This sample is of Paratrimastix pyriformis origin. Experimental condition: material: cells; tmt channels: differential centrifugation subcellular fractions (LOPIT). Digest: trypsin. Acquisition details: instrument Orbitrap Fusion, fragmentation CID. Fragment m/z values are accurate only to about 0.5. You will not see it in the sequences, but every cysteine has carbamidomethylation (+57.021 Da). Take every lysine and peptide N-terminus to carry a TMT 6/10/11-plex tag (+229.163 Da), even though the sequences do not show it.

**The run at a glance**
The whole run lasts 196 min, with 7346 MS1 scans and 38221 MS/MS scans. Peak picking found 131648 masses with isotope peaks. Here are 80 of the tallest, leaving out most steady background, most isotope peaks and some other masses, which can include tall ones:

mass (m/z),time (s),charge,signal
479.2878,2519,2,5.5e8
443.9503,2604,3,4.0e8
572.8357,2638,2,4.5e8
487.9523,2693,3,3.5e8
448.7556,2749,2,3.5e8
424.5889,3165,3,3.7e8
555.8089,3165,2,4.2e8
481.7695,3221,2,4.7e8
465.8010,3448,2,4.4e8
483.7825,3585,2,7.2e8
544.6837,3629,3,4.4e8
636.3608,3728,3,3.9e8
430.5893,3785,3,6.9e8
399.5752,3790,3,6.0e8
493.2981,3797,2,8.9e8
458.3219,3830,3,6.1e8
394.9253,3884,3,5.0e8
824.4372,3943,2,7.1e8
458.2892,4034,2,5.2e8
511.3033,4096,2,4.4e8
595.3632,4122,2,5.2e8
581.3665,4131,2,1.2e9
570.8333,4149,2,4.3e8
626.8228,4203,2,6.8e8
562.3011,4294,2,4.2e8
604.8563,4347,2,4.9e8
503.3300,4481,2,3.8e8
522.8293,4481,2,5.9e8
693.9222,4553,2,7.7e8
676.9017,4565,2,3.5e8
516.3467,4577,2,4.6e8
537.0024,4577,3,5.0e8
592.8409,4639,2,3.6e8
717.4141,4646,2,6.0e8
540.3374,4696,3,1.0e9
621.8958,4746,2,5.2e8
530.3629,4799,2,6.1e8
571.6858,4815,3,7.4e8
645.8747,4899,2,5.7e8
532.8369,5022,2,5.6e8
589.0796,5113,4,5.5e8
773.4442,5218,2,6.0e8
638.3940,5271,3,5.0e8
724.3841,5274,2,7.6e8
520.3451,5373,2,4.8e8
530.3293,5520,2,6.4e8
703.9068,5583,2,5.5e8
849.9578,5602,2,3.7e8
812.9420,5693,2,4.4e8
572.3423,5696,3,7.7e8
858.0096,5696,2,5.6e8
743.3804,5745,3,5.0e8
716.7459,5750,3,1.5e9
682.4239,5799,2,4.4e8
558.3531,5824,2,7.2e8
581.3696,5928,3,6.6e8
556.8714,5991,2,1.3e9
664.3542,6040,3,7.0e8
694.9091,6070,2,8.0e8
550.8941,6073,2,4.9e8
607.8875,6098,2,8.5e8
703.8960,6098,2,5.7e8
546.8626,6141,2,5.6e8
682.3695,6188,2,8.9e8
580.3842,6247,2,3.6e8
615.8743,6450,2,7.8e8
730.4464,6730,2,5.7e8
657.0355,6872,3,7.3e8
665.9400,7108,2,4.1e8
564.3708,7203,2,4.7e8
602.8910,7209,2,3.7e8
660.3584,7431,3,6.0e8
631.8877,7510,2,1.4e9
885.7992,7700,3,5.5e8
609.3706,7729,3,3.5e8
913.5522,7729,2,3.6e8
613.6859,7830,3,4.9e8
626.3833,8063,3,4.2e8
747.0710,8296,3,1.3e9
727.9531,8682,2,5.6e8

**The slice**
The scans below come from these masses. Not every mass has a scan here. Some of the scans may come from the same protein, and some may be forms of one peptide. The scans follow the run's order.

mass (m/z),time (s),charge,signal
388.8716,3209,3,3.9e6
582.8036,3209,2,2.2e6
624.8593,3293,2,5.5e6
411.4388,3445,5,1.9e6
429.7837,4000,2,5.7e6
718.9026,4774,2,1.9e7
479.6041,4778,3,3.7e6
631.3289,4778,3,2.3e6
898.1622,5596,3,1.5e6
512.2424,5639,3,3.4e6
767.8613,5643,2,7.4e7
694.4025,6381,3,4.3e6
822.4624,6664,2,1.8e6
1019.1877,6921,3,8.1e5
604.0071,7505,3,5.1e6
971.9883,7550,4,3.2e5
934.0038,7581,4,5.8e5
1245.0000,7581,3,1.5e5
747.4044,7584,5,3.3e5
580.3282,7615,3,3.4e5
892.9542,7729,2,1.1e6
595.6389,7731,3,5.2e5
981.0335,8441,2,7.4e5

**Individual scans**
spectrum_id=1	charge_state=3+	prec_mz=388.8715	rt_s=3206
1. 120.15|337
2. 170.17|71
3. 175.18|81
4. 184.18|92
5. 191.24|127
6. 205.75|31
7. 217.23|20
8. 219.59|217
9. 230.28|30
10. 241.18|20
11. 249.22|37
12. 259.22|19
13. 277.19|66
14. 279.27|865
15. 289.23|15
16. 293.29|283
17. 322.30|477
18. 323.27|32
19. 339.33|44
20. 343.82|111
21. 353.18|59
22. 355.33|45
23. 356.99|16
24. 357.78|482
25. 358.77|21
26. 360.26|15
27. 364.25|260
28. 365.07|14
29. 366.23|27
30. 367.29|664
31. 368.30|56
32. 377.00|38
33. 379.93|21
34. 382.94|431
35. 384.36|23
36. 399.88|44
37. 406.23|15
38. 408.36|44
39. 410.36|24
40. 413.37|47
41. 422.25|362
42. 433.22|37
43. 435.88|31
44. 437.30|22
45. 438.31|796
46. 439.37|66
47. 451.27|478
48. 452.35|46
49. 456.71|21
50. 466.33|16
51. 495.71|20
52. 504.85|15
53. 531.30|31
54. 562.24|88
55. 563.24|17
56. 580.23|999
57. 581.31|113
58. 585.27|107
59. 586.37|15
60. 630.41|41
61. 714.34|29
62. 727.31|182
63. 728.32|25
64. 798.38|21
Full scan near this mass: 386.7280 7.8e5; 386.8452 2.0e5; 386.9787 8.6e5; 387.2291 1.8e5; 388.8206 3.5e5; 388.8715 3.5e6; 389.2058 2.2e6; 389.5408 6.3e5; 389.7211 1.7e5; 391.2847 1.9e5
Putative peptide: HAFEEFR
ID confidence: 99%
Annotation:
- 120.15: Imm-F
- 175.18: y1
- 184.18: b1^2
- 219.59: b2^2
- 293.29: b3^2
- 322.30: y2
- 339.33: a1
- 357.78: b4^2
- 364.25: y5^2
- 367.29: b1
- 368.30: b1 M+1
- 382.94: precursor-18^3
- 399.88: y6^2
- 410.36: a2
- 422.25: b5^2
- 433.22: y3-18
- 438.31: b2
- 439.37: b2 M+1
- 451.27: y3
- 452.35: y3 M+1
- 495.71: b6^2
- 580.23: y4
- 581.31: y4 M+1
- 585.27: b3
- 586.37: b3 M+1
- 714.34: b4
- 727.31: y5
- 728.32: y5 M+1
- 798.38: y6

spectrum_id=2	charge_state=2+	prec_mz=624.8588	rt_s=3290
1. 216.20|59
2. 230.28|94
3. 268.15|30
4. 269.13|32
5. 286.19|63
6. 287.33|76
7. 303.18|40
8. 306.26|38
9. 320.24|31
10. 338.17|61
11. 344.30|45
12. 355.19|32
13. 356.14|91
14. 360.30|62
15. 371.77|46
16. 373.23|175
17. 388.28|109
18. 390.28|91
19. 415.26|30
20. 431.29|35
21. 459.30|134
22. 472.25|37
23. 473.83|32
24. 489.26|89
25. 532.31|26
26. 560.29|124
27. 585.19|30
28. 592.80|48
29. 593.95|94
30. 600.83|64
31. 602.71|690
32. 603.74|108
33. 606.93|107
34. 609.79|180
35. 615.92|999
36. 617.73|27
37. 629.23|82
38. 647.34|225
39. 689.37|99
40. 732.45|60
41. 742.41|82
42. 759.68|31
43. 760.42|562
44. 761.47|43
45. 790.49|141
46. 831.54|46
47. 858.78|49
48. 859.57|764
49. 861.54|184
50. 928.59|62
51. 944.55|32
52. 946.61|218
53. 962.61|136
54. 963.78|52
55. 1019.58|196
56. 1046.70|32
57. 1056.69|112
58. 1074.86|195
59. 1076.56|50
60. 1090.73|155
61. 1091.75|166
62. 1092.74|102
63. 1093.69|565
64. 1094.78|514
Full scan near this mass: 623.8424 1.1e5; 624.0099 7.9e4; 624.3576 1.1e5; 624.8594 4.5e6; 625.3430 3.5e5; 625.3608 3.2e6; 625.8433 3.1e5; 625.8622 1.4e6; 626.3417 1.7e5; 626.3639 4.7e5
Putative peptide: GTATSLVSQR
ID confidence: 99%
Annotation:
- 286.19: y2-17
- 287.33: b1
- 303.18: y2
- 360.30: a2
- 373.23: y3-17
- 388.28: b2
- 390.28: y3
- 459.30: b3
- 472.25: y4-17
- 489.26: y4
- 532.31: a4
- 560.29: b4
- 615.92: precursor-18^2
- 647.34: b5
- 689.37: y6
- 732.45: a6
- 742.41: b6-18
- 760.42: b6
- 761.47: b6 M+1
- 790.49: y7
- 831.54: a7
- 859.57: b7
- 861.54: y8
- 928.59: b8-18
- 944.55: y9-18
- 946.61: b8
- 962.61: y9
- 963.78: y9 M+1
- 1046.70: a9
- 1056.69: b9-18

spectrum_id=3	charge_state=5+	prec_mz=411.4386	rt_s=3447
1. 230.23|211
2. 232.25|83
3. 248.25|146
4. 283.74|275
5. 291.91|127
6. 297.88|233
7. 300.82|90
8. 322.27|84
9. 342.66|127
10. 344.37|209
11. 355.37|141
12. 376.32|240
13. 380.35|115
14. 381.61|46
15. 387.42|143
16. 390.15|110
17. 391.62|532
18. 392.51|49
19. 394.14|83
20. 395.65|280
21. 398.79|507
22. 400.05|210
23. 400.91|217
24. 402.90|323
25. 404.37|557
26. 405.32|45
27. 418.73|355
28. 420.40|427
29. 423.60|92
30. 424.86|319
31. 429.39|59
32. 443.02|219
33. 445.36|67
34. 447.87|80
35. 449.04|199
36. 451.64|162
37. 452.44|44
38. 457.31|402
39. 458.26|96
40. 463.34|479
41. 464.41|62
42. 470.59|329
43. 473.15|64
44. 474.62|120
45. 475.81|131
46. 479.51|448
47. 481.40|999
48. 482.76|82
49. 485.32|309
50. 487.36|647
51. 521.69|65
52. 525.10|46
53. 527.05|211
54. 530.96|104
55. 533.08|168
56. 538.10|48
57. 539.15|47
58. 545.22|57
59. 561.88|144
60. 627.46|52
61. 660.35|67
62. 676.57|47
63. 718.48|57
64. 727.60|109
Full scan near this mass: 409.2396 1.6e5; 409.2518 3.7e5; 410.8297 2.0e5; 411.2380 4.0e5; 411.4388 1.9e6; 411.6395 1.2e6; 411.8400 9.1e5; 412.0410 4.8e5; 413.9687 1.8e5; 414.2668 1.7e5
Putative peptide: no peptide assigned

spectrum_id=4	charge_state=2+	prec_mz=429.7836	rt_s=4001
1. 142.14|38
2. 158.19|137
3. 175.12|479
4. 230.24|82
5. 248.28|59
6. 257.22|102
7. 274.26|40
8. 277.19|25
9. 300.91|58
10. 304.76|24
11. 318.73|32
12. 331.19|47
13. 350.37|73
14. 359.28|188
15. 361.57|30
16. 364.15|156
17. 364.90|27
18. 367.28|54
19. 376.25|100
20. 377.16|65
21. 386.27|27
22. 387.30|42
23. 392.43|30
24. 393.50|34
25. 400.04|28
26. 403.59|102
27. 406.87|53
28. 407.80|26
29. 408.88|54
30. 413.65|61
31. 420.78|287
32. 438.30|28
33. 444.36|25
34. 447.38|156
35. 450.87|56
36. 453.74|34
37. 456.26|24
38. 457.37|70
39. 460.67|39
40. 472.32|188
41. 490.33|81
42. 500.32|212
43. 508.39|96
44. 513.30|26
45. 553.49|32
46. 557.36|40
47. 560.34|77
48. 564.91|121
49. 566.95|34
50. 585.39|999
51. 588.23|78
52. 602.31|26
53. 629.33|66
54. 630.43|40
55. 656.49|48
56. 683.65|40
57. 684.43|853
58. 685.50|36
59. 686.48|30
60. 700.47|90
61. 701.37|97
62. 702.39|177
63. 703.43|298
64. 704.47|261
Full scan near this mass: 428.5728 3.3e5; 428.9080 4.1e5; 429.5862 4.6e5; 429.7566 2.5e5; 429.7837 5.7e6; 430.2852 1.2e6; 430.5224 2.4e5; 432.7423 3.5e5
Putative peptide: unidentified

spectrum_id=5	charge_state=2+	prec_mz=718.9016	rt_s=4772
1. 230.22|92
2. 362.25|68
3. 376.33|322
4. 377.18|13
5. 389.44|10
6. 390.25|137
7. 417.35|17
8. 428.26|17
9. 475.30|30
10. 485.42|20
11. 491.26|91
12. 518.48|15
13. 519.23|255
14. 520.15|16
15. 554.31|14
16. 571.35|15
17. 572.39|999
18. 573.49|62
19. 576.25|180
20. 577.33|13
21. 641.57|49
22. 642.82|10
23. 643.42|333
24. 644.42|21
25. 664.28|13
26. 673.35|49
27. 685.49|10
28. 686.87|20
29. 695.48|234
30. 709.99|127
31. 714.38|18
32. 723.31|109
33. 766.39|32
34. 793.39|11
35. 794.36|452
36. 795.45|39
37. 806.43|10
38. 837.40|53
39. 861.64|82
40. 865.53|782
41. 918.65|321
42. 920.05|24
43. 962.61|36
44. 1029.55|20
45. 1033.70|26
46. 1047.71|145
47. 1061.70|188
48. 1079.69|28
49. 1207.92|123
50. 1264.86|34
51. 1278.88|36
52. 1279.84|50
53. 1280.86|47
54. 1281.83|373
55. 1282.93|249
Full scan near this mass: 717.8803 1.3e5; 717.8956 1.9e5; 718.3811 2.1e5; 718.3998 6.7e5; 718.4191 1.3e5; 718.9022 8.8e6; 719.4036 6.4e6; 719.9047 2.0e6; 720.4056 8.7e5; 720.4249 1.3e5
Putative peptide: CEGFAAPVK
ID confidence: 99%
Annotation:
- 362.25: a1
- 376.33: y1
- 377.18: y1 M+1
- 390.25: b1
- 475.30: y2
- 491.26: a2
- 519.23: b2
- 520.15: b2 M+1
- 572.39: y3
- 573.49: y3 M+1
- 576.25: b3
- 577.33: b3 M+1
- 643.42: y4
- 644.42: y4 M+1
- 695.48: a4
- 709.99: precursor-18^2
- 723.31: b4
- 766.39: a5
- 794.36: b5
- 795.45: b5 M+1
- 837.40: a6
- 861.64: y6
- 865.53: b6
- 918.65: y7
- 962.61: b7
- 1029.55: y8-18
- 1033.70: a8
- 1047.71: y8
- 1061.70: b8

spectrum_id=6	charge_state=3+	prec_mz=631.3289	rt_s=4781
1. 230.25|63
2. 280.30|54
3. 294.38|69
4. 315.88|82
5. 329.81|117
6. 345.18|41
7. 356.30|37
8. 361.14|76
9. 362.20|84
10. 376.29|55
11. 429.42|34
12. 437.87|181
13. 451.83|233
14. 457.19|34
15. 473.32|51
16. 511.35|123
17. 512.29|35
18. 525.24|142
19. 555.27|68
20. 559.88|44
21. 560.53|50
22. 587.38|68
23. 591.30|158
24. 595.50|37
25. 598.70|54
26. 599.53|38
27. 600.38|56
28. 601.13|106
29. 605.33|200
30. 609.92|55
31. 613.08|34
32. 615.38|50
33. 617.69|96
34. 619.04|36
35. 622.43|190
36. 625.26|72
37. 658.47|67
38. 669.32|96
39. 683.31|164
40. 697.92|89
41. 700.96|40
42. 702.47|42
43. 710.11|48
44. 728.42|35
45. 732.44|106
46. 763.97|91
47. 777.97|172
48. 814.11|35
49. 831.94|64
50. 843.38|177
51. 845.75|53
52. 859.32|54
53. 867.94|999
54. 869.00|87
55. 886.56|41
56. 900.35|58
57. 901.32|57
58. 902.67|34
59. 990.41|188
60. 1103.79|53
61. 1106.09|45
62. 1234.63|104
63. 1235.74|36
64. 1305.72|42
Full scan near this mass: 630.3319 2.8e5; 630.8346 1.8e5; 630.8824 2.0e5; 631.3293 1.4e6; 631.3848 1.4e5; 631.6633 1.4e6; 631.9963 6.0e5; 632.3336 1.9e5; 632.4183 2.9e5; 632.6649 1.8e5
Putative peptide: KAPFFCGAGCYR
ID confidence: 99%
Annotation:
- 294.38: b1^2
- 329.81: b2^2
- 451.83: b4^2
- 525.24: b5^2
- 555.27: y4
- 587.38: b1
- 605.33: b6^2
- 617.69: y10^2
- 658.47: b2
- 669.32: b8^2
- 683.31: y6
- 697.92: b9^2
- 777.97: b10^2
- 843.38: y7
- 902.67: b4
- 990.41: y8
- 1234.63: y10
- 1235.74: y10 M+1
- 1305.72: y11

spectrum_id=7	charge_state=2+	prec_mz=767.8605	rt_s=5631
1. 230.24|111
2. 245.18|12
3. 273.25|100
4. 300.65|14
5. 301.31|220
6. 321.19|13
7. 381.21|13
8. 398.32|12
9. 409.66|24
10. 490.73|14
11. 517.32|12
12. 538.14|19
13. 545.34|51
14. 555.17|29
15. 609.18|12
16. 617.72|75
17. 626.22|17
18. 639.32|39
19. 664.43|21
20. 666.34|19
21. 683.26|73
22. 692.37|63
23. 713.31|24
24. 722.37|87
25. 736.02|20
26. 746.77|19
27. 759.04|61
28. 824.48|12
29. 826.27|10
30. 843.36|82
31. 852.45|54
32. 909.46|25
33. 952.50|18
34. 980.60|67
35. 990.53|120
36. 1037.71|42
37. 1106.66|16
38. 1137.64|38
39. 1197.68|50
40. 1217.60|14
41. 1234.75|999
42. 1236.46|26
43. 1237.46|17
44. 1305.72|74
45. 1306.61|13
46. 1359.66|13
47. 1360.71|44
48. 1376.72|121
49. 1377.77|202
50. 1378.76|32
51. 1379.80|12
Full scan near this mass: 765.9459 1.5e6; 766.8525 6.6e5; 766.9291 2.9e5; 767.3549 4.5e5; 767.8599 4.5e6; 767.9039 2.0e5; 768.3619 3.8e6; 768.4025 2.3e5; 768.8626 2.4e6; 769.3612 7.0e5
Relative to scan 6, the neutral mass is about 357.26 Da lighter. Recurring here: scan 6's y4, y6, y7, y8, y10 and y10^2. Moved by the same mass: scan 6's b2 to 301.31 (b1 here), b4 to 545.34 (b3 here).
Putative peptide: APFFCGAGCYR
ID confidence: 99%
Annotation:
- 273.25: a1
- 301.31: b1
- 545.34: b3
- 555.17: y4
- 617.72: y10^2
- 664.43: a4
- 683.26: y6
- 692.37: b4
- 759.04: precursor-18^2
- 843.36: y7
- 852.45: b5
- 909.46: b6
- 980.60: b7
- 990.53: y8
- 1037.71: b8
- 1137.64: y9
- 1197.68: b9
- 1234.75: y10
- 1360.71: b10

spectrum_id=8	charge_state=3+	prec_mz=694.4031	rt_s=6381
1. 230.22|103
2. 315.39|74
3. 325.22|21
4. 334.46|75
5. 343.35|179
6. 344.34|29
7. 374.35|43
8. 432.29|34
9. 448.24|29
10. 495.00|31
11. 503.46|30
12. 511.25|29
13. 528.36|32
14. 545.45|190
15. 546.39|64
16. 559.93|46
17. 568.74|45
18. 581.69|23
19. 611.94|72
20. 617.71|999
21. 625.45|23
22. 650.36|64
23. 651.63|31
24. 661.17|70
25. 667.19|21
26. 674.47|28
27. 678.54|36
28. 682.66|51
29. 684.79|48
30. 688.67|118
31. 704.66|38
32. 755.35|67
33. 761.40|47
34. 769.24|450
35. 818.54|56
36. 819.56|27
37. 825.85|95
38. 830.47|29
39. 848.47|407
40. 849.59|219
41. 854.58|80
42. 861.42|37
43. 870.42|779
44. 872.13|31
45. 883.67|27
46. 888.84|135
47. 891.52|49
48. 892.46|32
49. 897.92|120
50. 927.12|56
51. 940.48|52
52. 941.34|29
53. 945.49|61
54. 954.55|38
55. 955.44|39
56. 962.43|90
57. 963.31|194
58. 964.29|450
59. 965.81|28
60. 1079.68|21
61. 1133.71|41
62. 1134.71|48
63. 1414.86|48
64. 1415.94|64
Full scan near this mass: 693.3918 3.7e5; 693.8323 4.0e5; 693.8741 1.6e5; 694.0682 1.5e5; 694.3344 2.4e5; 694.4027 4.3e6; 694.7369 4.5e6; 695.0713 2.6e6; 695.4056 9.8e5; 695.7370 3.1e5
Putative peptide: LPARPALGLDSSEIGSLR
ID confidence: 99%
Annotation:
- 315.39: a1
- 334.46: b4^2
- 343.35: b1
- 432.29: y4
- 503.46: b8^2
- 511.25: b3
- 528.36: y5-17
- 545.45: y5
- 546.39: y5 M+1
- 559.93: b9^2
- 617.71: b10^2
- 661.17: b11^2
- 674.47: y6
- 688.67: precursor-18^3
- 704.66: b12^2
- 761.40: y7
- 769.24: b13^2
- 818.54: b6-17
- 819.56: b6-17 M+1
- 825.85: b14^2
- 830.47: y8-18
- 848.47: y8
- 849.59: y8 M+1
- 870.42: y17^2
- 888.84: b16-18^2
- 897.92: b16^2
- 963.31: y9
- 1133.71: y11
- 1414.86: y14

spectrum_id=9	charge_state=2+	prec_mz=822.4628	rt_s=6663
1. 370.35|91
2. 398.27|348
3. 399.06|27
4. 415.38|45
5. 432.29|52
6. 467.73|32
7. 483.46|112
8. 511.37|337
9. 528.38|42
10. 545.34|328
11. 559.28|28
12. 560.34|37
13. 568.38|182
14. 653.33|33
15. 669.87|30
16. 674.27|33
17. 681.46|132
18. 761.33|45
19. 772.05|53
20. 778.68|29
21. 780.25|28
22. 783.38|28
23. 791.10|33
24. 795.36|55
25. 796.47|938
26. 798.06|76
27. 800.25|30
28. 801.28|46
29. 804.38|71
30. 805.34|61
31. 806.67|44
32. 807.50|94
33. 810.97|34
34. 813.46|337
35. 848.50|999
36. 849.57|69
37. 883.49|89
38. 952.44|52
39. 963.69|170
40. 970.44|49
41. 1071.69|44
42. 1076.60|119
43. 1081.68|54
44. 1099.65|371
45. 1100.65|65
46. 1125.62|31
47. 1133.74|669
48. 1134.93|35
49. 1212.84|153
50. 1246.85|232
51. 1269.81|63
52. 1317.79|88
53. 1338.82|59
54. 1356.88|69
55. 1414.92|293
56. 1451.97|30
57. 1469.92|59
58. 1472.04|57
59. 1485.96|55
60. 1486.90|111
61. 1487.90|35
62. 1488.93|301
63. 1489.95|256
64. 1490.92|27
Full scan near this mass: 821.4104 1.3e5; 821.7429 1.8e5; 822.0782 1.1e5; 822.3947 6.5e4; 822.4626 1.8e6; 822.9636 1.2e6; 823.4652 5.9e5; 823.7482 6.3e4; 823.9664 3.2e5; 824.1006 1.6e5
Against scan 8, this peptide measures about 437.28 Da lighter. Recurring here: scan 8's y4, y5, y6, y8, y9 and y11.
Putative peptide: PALGLDSSEIGSLR
ID confidence: 99%
Annotation:
- 370.35: a2
- 398.27: b2
- 432.29: y4
- 483.46: a3
- 511.37: b3
- 528.38: y5-17
- 545.34: y5
- 568.38: b4
- 674.27: y6
- 681.46: b5
- 796.47: b6
- 813.46: precursor-18^2
- 848.50: y8
- 849.57: y8 M+1
- 883.49: b7
- 963.69: y9
- 970.44: b8
- 1071.69: a9
- 1076.60: y10
- 1081.68: b9-18
- 1099.65: b9
- 1100.65: b9 M+1
- 1133.74: y11
- 1134.93: y11 M+1
- 1212.84: b10
- 1246.85: y12
- 1269.81: b11
- 1317.79: y13
- 1338.82: b12-18
- 1356.88: b12
- 1451.97: b13-18
- 1469.92: b13

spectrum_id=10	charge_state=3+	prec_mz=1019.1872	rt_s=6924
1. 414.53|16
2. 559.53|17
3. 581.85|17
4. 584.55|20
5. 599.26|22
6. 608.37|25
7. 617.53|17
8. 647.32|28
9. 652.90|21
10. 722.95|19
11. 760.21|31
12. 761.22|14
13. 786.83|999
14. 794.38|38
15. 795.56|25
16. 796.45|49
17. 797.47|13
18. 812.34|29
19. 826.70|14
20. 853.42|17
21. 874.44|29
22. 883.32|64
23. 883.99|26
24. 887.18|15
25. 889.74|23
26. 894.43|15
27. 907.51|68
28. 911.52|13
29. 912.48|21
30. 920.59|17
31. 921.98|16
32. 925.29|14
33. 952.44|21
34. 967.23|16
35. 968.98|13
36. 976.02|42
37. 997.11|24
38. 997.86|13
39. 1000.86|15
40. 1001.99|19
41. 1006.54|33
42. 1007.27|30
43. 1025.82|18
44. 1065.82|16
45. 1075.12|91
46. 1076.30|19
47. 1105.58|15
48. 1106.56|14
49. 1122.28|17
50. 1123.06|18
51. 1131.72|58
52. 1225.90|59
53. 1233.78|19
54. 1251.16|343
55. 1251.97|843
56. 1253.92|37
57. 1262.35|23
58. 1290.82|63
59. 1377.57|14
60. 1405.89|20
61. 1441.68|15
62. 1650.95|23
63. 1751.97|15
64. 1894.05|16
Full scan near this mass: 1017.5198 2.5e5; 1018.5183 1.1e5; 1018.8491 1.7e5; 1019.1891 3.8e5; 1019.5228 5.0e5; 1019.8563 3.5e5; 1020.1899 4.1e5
Putative peptide: LALGPDQHTAATGGMDGQVVLFNTEQR
ID confidence: 99%
Annotation:
- 647.32: y5
- 652.90: b11^2
- 786.83: y22-18^3 or y22-17^3
- 794.38: y6
- 795.56: y6 M+1
- 796.45: b6
- 797.47: b6 M+1
- 874.44: b16-18^2
- 883.32: b16^2
- 976.02: b18^2
- 1006.54: y8
- 1075.12: b20^2
- 1131.72: b21^2
- 1262.35: b23^2
- 1290.82: y11
- 1405.89: b12

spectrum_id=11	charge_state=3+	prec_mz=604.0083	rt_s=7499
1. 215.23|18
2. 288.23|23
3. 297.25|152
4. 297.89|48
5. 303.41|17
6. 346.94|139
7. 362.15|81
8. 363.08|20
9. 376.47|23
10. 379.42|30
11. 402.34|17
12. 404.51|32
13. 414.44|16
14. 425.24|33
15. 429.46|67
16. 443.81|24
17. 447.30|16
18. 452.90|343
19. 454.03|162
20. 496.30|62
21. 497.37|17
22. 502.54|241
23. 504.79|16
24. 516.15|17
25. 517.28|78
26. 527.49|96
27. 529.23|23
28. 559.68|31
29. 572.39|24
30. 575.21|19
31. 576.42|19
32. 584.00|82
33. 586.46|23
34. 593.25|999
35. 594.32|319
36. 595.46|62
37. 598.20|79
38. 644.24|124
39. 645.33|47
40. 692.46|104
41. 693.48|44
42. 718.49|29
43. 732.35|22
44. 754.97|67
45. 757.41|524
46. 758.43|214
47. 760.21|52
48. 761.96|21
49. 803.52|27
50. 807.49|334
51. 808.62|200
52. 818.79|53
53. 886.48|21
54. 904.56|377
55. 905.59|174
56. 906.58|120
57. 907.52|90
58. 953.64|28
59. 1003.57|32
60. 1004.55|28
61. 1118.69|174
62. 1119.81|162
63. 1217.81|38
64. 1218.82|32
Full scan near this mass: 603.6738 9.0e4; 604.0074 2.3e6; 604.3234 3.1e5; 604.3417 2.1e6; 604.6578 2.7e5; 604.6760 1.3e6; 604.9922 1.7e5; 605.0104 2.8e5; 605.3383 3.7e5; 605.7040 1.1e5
Putative peptide: AIDDLFVDVPAHLR
ID confidence: 99%
Annotation:
- 288.23: y2
- 346.94: y6^2
- 404.51: y7^2
- 425.24: y3
- 452.90: b6^2
- 496.30: y4
- 497.37: y4 M+1
- 502.54: b7^2
- 527.49: y9^2
- 529.23: b3
- 584.00: y10^2
- 593.25: y5
- 594.32: y5 M+1
- 644.24: b4
- 645.33: b4 M+1
- 692.46: y6
- 757.41: b5
- 758.43: b5 M+1
- 761.96: b12^2
- 807.49: y7
- 808.62: y7 M+1
- 886.48: b6-18
- 904.56: b6
- 905.59: b6 M+1
- 1003.57: b7
- 1118.69: b8
- 1217.81: b9
- 1218.82: b9 M+1

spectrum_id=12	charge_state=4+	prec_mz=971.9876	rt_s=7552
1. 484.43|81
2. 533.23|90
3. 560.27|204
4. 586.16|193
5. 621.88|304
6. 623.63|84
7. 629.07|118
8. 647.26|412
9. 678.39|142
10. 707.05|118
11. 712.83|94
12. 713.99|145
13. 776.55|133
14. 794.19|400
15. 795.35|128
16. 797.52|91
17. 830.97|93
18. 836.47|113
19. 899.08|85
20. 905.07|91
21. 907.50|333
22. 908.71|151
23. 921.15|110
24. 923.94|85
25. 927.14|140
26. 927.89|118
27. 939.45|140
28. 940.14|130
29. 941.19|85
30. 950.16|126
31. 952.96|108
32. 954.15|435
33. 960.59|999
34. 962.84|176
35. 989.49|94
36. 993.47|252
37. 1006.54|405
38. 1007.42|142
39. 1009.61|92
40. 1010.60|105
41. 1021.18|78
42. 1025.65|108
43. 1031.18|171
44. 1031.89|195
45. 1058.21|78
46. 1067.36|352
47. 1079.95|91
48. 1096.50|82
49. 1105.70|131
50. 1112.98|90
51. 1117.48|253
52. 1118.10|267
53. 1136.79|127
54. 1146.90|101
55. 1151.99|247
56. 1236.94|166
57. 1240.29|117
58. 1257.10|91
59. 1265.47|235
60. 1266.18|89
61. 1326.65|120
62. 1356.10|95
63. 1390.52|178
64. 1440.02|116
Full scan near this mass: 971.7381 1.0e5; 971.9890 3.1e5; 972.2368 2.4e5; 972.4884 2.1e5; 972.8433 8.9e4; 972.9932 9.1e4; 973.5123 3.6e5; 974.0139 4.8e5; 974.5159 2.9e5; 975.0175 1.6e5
Putative peptide: TTQPGIACLALGPDQHTAATGGMDGQVVLFNTEQR at M+1
ID confidence: 80%
Competing matches: TTQPGIACLALGPDQ[Deamidated]HTAATGGMDGQVVLFNTEQR (prob. 20%)
The 1 Da shift has two readings: isotope or deamidation.
Annotation (best match):
- 533.23: y4
- 560.27: b3
- 621.88: b10^2
- 647.26: y5
- 794.19: y6
- 795.35: y6 M+1
- 797.52: y14^2
- 907.50: y7
- 1006.54: y8
- 1007.42: y8 M+1
- 1067.36: b19^2
- 1105.70: y9
- 1117.48: b20^2
- 1236.94: y23^2
- 1240.29: b23^2
- 1265.47: y24^2
- 1390.52: b26^2
- 1440.02: b27^2

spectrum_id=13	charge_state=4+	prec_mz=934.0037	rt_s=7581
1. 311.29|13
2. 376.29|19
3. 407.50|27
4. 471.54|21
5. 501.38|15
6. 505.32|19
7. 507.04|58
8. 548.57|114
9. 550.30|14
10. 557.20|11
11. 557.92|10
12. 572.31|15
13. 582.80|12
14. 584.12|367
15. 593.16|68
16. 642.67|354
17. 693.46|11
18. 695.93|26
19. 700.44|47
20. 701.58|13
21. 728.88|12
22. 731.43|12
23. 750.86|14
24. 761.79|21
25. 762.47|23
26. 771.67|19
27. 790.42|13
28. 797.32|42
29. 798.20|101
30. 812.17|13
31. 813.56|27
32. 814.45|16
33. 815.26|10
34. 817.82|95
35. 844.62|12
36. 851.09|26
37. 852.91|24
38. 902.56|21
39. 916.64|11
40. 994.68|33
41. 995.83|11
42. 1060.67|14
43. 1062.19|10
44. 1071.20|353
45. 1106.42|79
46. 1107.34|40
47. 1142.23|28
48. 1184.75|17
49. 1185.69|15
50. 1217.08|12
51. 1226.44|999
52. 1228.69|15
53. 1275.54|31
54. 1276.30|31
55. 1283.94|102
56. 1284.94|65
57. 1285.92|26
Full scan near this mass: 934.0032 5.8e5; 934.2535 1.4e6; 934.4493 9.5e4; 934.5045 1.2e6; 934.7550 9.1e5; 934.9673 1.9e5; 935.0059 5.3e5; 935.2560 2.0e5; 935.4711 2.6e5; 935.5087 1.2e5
Putative peptide: SALAQLQATAVPAAAPAAPAAAEAPEVAGGM[Oxidation]EVEK
ID confidence: 90%
Annotation:
- 548.57: b9-18^2
- 642.67: b11^2
- 695.93: y11^2
- 700.44: b5
- 701.58: b5 M+1
- 813.56: b6
- 814.45: b6 M+1
- 902.56: y16^2
- 1106.42: y21^2
- 1276.30: b26-18^2
- 1283.94: b11
- 1284.94: b11 M+1

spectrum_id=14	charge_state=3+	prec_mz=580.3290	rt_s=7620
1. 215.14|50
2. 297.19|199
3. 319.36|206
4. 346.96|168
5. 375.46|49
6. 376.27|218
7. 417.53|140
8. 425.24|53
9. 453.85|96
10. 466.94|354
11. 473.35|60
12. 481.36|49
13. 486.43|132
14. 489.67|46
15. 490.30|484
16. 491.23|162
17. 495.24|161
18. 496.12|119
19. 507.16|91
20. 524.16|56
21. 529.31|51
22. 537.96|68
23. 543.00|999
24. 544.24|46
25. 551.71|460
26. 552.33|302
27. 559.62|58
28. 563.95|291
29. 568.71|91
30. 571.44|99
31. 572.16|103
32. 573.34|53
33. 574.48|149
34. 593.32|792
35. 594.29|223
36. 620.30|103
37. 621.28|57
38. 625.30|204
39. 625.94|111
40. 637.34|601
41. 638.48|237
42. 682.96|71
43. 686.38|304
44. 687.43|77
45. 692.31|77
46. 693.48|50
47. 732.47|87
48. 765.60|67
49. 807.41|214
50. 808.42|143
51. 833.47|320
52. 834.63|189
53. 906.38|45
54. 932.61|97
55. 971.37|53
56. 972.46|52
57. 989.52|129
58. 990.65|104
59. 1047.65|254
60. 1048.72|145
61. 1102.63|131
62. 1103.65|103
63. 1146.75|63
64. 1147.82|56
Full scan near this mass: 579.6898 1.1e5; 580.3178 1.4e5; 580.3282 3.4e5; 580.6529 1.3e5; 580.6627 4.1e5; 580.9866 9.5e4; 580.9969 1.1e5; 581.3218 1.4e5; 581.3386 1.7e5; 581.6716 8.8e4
Against scan 11, this peptide measures about 71.04 Da lighter. Recurring here: that scan's y3, y5, y6, y6^2 and y7. Shifted by that mass, divided by the ion's charge: scan 11's b5 to 686.38 (b4 here), b6 to 833.47 (b5 here), b7 to 932.61 (b6 here), b7^2 to 466.94 (b6^2 here), b8 to 1047.65 (b7 here).
Putative peptide: IDDLFVDVPAHLR
ID confidence: 99%
Annotation:
- 346.96: y6^2
- 425.24: y3
- 453.85: y8^2
- 466.94: b6^2
- 593.32: y5
- 594.29: y5 M+1
- 686.38: b4
- 687.43: b4 M+1
- 692.31: y6
- 807.41: y7
- 808.42: y7 M+1
- 833.47: b5
- 834.63: b5 M+1
- 906.38: y8
- 932.61: b6
- 1047.65: b7
- 1048.72: b7 M+1
- 1146.75: b8
- 1147.82: b8 M+1

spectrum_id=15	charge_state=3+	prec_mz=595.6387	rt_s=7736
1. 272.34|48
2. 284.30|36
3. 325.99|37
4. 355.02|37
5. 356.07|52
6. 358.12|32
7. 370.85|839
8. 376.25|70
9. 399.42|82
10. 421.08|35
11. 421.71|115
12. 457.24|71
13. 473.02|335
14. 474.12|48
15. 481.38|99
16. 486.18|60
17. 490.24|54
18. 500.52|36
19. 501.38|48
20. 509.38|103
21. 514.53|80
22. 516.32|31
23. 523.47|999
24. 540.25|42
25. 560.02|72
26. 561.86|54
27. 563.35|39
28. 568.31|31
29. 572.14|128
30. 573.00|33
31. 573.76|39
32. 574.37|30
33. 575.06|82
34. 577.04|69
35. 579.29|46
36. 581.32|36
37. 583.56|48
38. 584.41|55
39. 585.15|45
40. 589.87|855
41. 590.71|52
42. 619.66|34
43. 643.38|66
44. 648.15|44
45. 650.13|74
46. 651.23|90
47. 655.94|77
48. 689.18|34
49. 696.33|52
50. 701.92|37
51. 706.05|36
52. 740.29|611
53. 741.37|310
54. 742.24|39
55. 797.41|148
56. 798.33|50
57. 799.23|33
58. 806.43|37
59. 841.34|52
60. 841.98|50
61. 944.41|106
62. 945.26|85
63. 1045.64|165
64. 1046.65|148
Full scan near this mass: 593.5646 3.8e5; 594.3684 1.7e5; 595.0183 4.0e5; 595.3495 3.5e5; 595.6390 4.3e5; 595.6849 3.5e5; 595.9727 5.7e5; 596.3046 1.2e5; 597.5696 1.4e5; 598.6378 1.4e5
Putative peptide: CFIFFTPADANPR
ID confidence: 99%
Annotation:
- 370.85: y7^2
- 399.42: b4^2
- 421.71: y8^2
- 457.24: y4
- 473.02: b5^2
- 509.38: a2
- 514.53: b6-18^2
- 523.47: b6^2
- 568.31: y10^2
- 572.14: y5
- 573.00: y5 M+1
- 589.87: precursor-18^3
- 643.38: y6
- 740.29: y7
- 741.37: y7 M+1
- 797.41: b4
- 798.33: b4 M+1
- 841.34: y8
- 944.41: b5
- 1045.64: b6

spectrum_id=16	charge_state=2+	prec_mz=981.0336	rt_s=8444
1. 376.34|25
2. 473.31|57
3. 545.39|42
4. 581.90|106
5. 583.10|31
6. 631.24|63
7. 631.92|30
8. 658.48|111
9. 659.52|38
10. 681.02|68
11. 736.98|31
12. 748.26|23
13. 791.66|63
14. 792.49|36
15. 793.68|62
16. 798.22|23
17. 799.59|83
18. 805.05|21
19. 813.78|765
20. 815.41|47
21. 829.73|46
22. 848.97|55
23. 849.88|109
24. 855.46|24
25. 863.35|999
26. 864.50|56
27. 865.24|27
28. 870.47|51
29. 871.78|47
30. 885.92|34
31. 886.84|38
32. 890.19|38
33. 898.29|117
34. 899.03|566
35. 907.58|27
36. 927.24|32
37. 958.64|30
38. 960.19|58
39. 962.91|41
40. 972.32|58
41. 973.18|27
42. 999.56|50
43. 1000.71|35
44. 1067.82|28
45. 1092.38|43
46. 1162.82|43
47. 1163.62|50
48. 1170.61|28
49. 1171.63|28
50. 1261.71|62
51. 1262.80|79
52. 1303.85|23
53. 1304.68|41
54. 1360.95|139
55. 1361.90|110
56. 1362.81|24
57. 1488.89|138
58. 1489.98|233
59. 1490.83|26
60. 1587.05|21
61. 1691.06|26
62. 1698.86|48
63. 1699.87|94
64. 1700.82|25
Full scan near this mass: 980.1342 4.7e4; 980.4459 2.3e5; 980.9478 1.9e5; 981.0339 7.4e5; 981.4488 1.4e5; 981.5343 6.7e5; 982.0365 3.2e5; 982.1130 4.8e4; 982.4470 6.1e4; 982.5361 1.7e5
Putative peptide: TITLPDEYVVQHVAF
ID confidence: 99%
Annotation:
- 473.31: y4
- 545.39: b3
- 658.48: b4
- 659.52: b4 M+1
- 799.59: y7
- 813.78: b12^2
- 863.35: b13^2
- 870.47: b6
- 999.56: b7
- 1000.71: b7 M+1
- 1162.82: b8
- 1261.71: b9
- 1360.95: b10
- 1361.90: b10 M+1
- 1488.89: b11

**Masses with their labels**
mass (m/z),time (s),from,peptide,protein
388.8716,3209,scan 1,HAFEEFR,Glia maturation factor beta (A0ABQ8UG72)
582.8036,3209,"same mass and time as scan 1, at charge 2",HAFEEFR,Glia maturation factor beta (A0ABQ8UG72)
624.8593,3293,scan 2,GTATSLVSQR,RNA helicase (A0ABQ8U823)
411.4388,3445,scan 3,unknown,-
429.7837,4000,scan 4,unknown,-
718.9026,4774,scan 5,CEGFAAPVK,Pre-mRNA-processing factor 19 (A0ABQ8UQH0)
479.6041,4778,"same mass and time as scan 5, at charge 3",CEGFAAPVK,Pre-mRNA-processing factor 19 (A0ABQ8UQH0)
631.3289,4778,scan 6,KAPFFCGAGCYR,glycine dehydrogenase (aminomethyl-transferring) (A0ABQ8UMW0)
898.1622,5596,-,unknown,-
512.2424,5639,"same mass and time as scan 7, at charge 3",APFFCGAGCYR,glycine dehydrogenase (aminomethyl-transferring) (A0ABQ8UMW0)
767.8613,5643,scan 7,APFFCGAGCYR,glycine dehydrogenase (aminomethyl-transferring) (A0ABQ8UMW0)
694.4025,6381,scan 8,LPARPALGLDSSEIGSLR,RNA helicase (A0ABQ8U823)
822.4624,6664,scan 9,PALGLDSSEIGSLR,RNA helicase (A0ABQ8U823)
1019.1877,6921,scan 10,LALGPDQHTAATGGMDGQVVLFNTEQR,Pre-mRNA-processing factor 19 (A0ABQ8UQH0)
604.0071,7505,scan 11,AIDDLFVDVPAHLR,glycine dehydrogenase (aminomethyl-transferring) (A0ABQ8UMW0)
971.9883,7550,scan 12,TTQPGIACLALGPDQHTAATGGMDGQVVLFNTEQR at M+1 (uncertain),Pre-mRNA-processing factor 19 (A0ABQ8UQH0)
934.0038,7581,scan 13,SALAQLQATAVPAAAPAAPAAAEAPEVAGGM[Oxidation]EVEK,Pre-mRNA-processing factor 19 (A0ABQ8UQH0)
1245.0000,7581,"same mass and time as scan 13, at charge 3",SALAQLQATAVPAAAPAAPAAAEAPEVAGGM[Oxidation]EVEK,Pre-mRNA-processing factor 19 (A0ABQ8UQH0)
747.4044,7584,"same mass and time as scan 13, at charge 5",SALAQLQATAVPAAAPAAPAAAEAPEVAGGM[Oxidation]EVEK,Pre-mRNA-processing factor 19 (A0ABQ8UQH0)
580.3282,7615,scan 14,IDDLFVDVPAHLR,glycine dehydrogenase (aminomethyl-transferring) (A0ABQ8UMW0)
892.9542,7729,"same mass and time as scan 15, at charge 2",CFIFFTPADANPR,Glia maturation factor beta (A0ABQ8UG72)
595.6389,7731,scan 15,CFIFFTPADANPR,Glia maturation factor beta (A0ABQ8UG72)
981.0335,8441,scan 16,TITLPDEYVVQHVAF,Pre-mRNA-processing factor 19 (A0ABQ8UQH0)

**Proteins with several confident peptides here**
- Scans 1 and 15: 2 peptides of Glia maturation factor beta (PAPYR_7412, A0ABQ8UG72). These scans cover residues 17-23 and 86-98 of its 140 residues.
- Scans 2, 8 and 9: 3 peptides of RNA helicase (PAPYR_12712, A0ABQ8U823). These scans cover residues 69-86 and 314-323 of its 730 residues.
- Scans 5, 10, 12, 13 and 16: 5 peptides of Pre-mRNA-processing factor 19 (PAPYR_1961, A0ABQ8UQH0). These scans cover residues 85-119, 171-205, 344-352 and 389-403 of its 473 residues.
- Scans 6, 7, 11 and 14: 4 peptides of glycine dehydrogenase (aminomethyl-transferring) (PAPYR_3126, A0ABQ8UMW0). These scans cover residues 52-65 and 96-107 of its 479 residues.